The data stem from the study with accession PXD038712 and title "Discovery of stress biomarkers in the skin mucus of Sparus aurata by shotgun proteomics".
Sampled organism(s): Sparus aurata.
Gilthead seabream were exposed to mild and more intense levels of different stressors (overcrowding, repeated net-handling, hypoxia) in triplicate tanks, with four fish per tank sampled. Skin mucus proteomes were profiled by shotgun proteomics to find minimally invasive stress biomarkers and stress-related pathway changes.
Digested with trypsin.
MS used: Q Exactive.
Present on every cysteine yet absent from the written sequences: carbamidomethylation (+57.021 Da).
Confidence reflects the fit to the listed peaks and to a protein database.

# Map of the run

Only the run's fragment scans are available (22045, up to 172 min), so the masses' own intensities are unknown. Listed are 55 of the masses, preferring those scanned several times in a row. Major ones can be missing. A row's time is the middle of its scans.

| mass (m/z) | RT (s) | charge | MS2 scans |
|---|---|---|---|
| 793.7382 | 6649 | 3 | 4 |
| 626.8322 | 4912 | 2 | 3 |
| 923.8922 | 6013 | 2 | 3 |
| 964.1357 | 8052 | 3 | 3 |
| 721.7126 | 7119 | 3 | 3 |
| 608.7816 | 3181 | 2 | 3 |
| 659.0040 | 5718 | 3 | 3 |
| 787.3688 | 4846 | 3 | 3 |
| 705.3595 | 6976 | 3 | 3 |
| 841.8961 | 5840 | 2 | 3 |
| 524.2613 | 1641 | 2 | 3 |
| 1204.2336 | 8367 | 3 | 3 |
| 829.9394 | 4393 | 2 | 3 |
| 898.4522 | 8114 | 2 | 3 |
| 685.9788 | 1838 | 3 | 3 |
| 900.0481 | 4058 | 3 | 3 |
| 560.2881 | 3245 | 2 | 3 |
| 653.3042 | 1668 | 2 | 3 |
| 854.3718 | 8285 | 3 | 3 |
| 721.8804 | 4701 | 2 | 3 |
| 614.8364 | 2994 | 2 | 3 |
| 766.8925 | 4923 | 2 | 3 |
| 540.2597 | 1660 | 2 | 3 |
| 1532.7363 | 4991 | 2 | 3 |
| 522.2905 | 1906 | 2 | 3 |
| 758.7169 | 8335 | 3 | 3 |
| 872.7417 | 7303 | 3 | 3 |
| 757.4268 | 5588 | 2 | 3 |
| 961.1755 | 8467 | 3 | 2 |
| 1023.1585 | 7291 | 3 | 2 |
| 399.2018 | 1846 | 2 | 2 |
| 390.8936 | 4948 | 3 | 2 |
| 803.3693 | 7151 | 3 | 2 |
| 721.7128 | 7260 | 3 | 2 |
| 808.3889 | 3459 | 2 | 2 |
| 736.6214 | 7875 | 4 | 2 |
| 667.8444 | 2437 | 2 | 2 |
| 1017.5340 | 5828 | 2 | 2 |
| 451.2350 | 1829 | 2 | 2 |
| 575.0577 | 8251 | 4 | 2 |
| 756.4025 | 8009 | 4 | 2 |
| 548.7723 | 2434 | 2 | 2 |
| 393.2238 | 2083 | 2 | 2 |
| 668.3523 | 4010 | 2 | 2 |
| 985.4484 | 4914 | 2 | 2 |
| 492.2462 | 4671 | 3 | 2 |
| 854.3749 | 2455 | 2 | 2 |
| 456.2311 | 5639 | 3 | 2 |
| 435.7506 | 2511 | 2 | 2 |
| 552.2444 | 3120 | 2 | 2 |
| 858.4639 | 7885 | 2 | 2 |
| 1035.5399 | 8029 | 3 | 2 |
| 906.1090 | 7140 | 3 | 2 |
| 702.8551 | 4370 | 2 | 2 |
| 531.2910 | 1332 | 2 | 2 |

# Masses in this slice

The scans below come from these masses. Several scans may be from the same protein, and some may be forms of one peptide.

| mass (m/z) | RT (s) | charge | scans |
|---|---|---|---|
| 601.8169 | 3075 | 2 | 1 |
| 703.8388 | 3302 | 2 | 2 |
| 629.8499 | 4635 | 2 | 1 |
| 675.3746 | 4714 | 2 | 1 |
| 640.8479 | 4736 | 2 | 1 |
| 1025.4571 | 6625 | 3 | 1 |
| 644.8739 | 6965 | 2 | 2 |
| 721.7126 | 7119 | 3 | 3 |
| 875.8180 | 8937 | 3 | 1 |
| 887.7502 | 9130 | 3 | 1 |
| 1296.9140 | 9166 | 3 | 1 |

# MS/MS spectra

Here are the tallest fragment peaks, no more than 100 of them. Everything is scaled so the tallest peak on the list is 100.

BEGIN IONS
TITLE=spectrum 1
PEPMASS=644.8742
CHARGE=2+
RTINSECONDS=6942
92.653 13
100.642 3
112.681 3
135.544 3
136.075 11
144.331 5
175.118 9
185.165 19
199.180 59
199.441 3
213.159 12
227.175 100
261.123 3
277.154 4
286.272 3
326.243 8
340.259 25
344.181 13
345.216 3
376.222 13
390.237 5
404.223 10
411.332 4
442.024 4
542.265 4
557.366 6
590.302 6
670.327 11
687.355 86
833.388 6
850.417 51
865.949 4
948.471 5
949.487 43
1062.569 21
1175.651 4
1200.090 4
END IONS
Rank 1: LLIVYPWTQR
Conf.: very high
Other contenders: none found
Matched peaks:
  136.08 Y immonium
  175.12 y1
  185.17 IV-CO internal
  199.18 a2
  213.16 IV internal
  227.18 b2
  261.12 YP internal
  326.24 LIV internal
  340.26 b3
  344.18 y5 2+
  376.22 IVY internal
  404.22 y3
  590.30 y4
  670.33 y5-NH3
  687.36 y5
  833.39 y6-NH3
  850.42 y6
  949.49 y7
  1062.57 y8
  1175.65 y9

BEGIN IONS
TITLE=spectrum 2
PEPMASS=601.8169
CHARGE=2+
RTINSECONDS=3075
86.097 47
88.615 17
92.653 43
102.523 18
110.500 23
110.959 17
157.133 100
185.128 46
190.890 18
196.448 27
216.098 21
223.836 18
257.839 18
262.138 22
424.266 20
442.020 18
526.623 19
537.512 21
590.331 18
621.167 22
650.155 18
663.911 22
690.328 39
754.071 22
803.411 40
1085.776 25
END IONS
Rank 1: ALSQLAEVEDK
Conf.: high
Other contenders: none found
Matched peaks:
  86.10 L/I immonium
  157.13 a2
  185.13 b2
  216.10 SQ internal
  262.14 y2
  690.33 y6
  803.41 y7

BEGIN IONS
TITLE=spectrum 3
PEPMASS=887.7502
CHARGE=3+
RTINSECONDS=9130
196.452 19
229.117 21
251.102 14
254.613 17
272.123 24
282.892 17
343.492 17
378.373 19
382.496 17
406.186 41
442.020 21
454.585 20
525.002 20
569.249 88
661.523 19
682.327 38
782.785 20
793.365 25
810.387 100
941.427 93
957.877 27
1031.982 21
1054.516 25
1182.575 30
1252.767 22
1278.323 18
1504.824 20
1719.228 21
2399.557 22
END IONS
Rank 1: GVDLDQLLDMSYEQLMQLYCAR
Conf.: high
Other contenders: none found
Matched peaks:
  229.12 DL internal
  251.10 SY internal
  272.12 b3
  406.19 y3
  569.25 y4
  682.33 y5
  793.37 y6-NH3
  810.39 y6
  941.43 y7
  1054.52 y8
  1182.58 y9

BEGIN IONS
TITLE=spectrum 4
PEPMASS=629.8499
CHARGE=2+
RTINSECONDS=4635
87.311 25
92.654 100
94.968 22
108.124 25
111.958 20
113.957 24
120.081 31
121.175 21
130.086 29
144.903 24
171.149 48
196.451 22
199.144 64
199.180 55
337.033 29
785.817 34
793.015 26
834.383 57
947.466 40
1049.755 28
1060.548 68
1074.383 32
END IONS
Rank 1: VVLLGNSWSQR
Conf.: high
Other contenders: none found
Matched peaks:
  171.15 a2
  199.14 b2
  834.38 y7
  947.47 y8
  1060.55 y9

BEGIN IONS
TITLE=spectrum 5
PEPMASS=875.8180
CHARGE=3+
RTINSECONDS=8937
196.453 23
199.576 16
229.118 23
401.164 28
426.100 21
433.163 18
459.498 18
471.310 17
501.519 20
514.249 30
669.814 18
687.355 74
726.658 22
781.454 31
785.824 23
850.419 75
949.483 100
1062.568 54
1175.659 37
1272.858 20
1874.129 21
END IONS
Compared with scan 1, the neutral mass is about 1336.70 Da heavier. The peaks in common include scan 1's y5, y6, y7, y8 and y9.
Rank 1: IDVGEIGPQ[Deamidated]ALSRLLIVYPWTQR
Conf.: moderate
Other contenders: IDVGEIGPQALSRLLIVYPWTQR with an M+1 precursor [very low]
Matched peaks (best match):
  229.12 b2
  401.16 DVGE internal
  514.25 b5
  687.36 y5
  850.42 y6
  949.48 y7
  1062.57 y8
  1175.66 y9

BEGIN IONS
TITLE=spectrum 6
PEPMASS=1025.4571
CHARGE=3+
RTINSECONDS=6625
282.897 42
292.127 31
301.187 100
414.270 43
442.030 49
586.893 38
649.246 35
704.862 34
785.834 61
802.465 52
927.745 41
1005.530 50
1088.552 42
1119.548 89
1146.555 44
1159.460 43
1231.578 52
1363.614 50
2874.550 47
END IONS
Rank 1: FAGYVTSIAANEQEDDDEDDSSTSLLGPK
Conf.: low
Other contenders: none found
Matched peaks:
  292.13 AGY internal
  301.19 y3
  414.27 y4
  802.47 y8
  1119.55 y11
  1231.58 y12-NH3
  1363.61 y13

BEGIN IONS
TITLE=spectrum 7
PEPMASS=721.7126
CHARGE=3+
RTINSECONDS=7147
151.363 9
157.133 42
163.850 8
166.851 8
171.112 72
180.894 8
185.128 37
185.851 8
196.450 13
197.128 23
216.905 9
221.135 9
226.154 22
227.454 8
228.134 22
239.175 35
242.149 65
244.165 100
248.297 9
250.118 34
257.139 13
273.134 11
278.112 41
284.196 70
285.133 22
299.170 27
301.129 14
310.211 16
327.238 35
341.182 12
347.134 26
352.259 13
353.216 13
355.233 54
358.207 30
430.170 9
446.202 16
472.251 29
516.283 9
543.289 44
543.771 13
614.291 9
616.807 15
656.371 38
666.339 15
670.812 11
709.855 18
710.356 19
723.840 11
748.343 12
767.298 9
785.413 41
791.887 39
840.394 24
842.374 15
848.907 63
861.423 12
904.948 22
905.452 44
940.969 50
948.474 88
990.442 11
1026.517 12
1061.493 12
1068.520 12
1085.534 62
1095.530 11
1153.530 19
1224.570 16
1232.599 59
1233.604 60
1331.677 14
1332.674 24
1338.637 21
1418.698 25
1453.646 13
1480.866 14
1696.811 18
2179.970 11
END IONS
Rank 1: LGLALNYSVFHYEIANNPK
Conf.: very high
Other contenders: none found
Matched peaks:
  157.13 LA-CO internal
  171.11 b2
  185.13 LA internal
  226.15 y2-H2O
  228.13 LN internal
  242.15 GLA internal
  244.17 y2
  250.12 NY-CO internal
  257.14 FH-CO internal
  273.13 HY-CO internal
  278.11 NY internal
  284.20 b3
  285.13 FH internal
  299.17 ALN internal
  301.13 HY internal
  327.24 a4
  341.18 y3-NH3
  355.23 b4
  358.21 y3
  430.17 HYE internal
  472.25 y4
  543.29 y5
  616.81 y10 2+
  656.37 y6
  666.34 y11 2+
  709.86 y12 2+
  710.36 y12 2+ M+1
  785.41 y7
  904.95 y15 2+
  905.45 y15 2+ M+1
  948.47 y8
  1085.53 y9
  1232.60 y10
  1233.60 y10 M+1
  1331.68 y11
  1418.70 y12

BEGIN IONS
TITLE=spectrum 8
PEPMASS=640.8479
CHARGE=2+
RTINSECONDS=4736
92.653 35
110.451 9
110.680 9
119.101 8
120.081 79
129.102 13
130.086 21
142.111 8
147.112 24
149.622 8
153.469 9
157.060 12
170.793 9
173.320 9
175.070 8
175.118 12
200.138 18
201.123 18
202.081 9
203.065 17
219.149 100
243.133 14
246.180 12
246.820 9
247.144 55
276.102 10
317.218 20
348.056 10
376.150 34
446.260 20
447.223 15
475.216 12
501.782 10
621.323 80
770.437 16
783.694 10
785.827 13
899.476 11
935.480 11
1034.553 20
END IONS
Rank 1: VFVSNIPYDVK
Conf.: very high
Other contenders: none found
Matched peaks:
  120.08 F immonium
  129.10 y1-H2O
  130.09 y1-NH3
  147.11 y1
  202.08 SN internal
  219.15 a2
  246.18 y2
  247.14 b2
  376.15 PYD internal
  475.22 PYDV internal
  621.32 y5
  935.48 y8
  1034.55 y9

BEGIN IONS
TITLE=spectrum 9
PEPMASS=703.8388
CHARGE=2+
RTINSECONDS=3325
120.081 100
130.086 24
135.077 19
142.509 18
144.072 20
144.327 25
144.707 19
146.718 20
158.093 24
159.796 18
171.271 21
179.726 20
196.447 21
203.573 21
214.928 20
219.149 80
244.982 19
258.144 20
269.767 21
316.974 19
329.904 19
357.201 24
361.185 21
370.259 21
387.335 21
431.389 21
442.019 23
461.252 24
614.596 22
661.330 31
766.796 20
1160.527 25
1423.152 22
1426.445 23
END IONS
Rank 1: VFNADAQEAWQK
Conf.: high
Other contenders: none found
Matched peaks:
  120.08 F immonium
  130.09 y1-NH3
  219.15 a2
  258.14 y2-NH3
  361.19 b3
  461.25 y3
  661.33 y5
  1160.53 y10

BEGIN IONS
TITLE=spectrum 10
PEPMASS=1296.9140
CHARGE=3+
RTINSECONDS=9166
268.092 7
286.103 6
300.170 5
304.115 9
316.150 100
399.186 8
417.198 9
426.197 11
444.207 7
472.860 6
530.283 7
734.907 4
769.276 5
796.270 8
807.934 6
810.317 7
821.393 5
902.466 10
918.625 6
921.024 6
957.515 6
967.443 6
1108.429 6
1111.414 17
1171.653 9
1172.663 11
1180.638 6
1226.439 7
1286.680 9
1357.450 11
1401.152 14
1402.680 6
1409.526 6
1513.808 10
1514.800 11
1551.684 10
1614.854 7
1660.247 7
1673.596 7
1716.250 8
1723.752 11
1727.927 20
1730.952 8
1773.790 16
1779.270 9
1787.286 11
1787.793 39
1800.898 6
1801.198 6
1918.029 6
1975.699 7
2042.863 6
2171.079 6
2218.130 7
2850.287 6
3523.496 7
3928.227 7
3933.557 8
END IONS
Rank 1: DSTLIMQLLRDNLTLWTSDSCQADGEDSEQQPAE and a sodium ion in place of a proton (+21.982 Da), position not fixed by the fragments
Conf.: low
Other contenders: none found
Matched peaks:
  286.10 b3-H2O
  300.17 LW internal
  304.12 b3
  316.15 y3
  399.19 b4-H2O
  417.20 b4
  426.20 y4-H2O
  444.21 y4
  530.28 b5
  807.93 b14 2+
  810.32 y7
  902.47 b8
  957.52 b16 2+
  1111.41 y10
  1171.65 b10
  1172.66 b10 M+1
  1226.44 y11
  1286.68 b11
  1513.81 b13
  1514.80 b13 M+1
  1614.85 b14
  1727.93 b15
  1787.29 b31 2+
  1787.79 b31 2+ M+1
  1975.70 y18

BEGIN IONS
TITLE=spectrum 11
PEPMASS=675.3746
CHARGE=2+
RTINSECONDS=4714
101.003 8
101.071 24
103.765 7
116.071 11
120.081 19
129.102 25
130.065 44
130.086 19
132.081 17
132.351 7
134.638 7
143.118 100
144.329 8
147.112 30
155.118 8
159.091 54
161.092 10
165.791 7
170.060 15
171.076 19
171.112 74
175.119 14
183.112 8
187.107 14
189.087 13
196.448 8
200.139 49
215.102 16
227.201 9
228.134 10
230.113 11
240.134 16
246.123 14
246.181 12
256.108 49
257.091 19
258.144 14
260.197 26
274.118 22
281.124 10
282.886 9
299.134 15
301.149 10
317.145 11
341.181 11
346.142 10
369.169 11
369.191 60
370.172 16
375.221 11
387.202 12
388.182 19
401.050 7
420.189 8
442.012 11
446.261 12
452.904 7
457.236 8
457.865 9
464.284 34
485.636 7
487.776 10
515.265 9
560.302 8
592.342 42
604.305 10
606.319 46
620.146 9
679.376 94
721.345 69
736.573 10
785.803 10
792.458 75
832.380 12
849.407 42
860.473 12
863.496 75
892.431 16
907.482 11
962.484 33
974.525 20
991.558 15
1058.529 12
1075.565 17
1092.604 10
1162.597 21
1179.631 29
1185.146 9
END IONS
Rank 1: AVSTQALSGAGFLK
Conf.: very high
Other contenders: none found
Matched peaks:
  101.07 Q immonium
  120.08 F immonium
  129.10 y1-H2O
  130.09 y1-NH3
  143.12 a2
  147.11 y1
  161.09 ST-CO internal
  171.08 ST-H2O internal
  171.11 b2
  187.11 VS internal
  189.09 ST internal
  230.11 TQ internal
  240.13 b3-H2O
  258.14 b3
  260.20 y2
  299.13 STQ-H2O internal
  301.15 TQA internal
  317.15 STQ internal
  341.18 b4-H2O
  388.18 STQA internal
  464.28 y4
  592.34 y6
  679.38 y7
  792.46 y8
  863.50 y9
  974.53 y10-NH3
  991.56 y10
  1075.57 y11-NH3
  1092.60 y11
  1162.60 y12-NH3
  1179.63 y12
Probable co-eluting peptide: WSLLQDQTTTR/2 at m/z 674.85, with y1 175.12, b2 274.12, b3 387.20, y5 606.32, y6 721.35, y7 849.41, y8 962.48

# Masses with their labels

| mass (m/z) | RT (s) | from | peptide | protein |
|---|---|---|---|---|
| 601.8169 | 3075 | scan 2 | ALSQLAEVEDK | SNX1 |
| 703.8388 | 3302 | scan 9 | VFNADAQEAWQK | a variant or close relative of HBE1 |
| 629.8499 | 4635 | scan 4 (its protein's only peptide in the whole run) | VVLLGNSWSQR | AIG1-type G domain-containing protein (A0A671UDH9) (rests on one peptide) |
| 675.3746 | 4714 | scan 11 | AVSTQALSGAGFLK | SNX1 |
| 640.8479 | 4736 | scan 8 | VFVSNIPYDVK | HNRNPM |
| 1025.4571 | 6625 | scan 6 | FAGYVTSIAANEQEDDDEDDSSTSLLGPK (uncertain) | SF3B1, if the peptide is right |
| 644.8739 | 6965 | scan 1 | LLIVYPWTQR | HBE1 |
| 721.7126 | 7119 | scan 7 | LGLALNYSVFHYEIANNPK | ywhaz |
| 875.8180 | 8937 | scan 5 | IDVGEIGPQ[Deamidated]ALSRLLIVYPWTQR (uncertain) | HBE1 |
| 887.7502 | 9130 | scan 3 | GVDLDQLLDMSYEQLMQLYCAR | RPS15 |
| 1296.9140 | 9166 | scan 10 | DSTLIMQLLRDNLTLWTSDSCQADGEDSEQQPAE plus a sodium ion in place of a proton (+21.982 Da), site not determined (only a guess) | ywhaz, if the peptide is right |

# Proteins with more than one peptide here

- Scans 1, 5 and 9: 3 peptides of Ba1 globin, like (HBE1, A0A671UM87) or of its close relatives.
- Scans 2 and 11: 2 peptides of Sorting nexin-1 (SNX1, A0A671VPE9). These scans cover residues 562-575 and 655-665 of its 811 residues.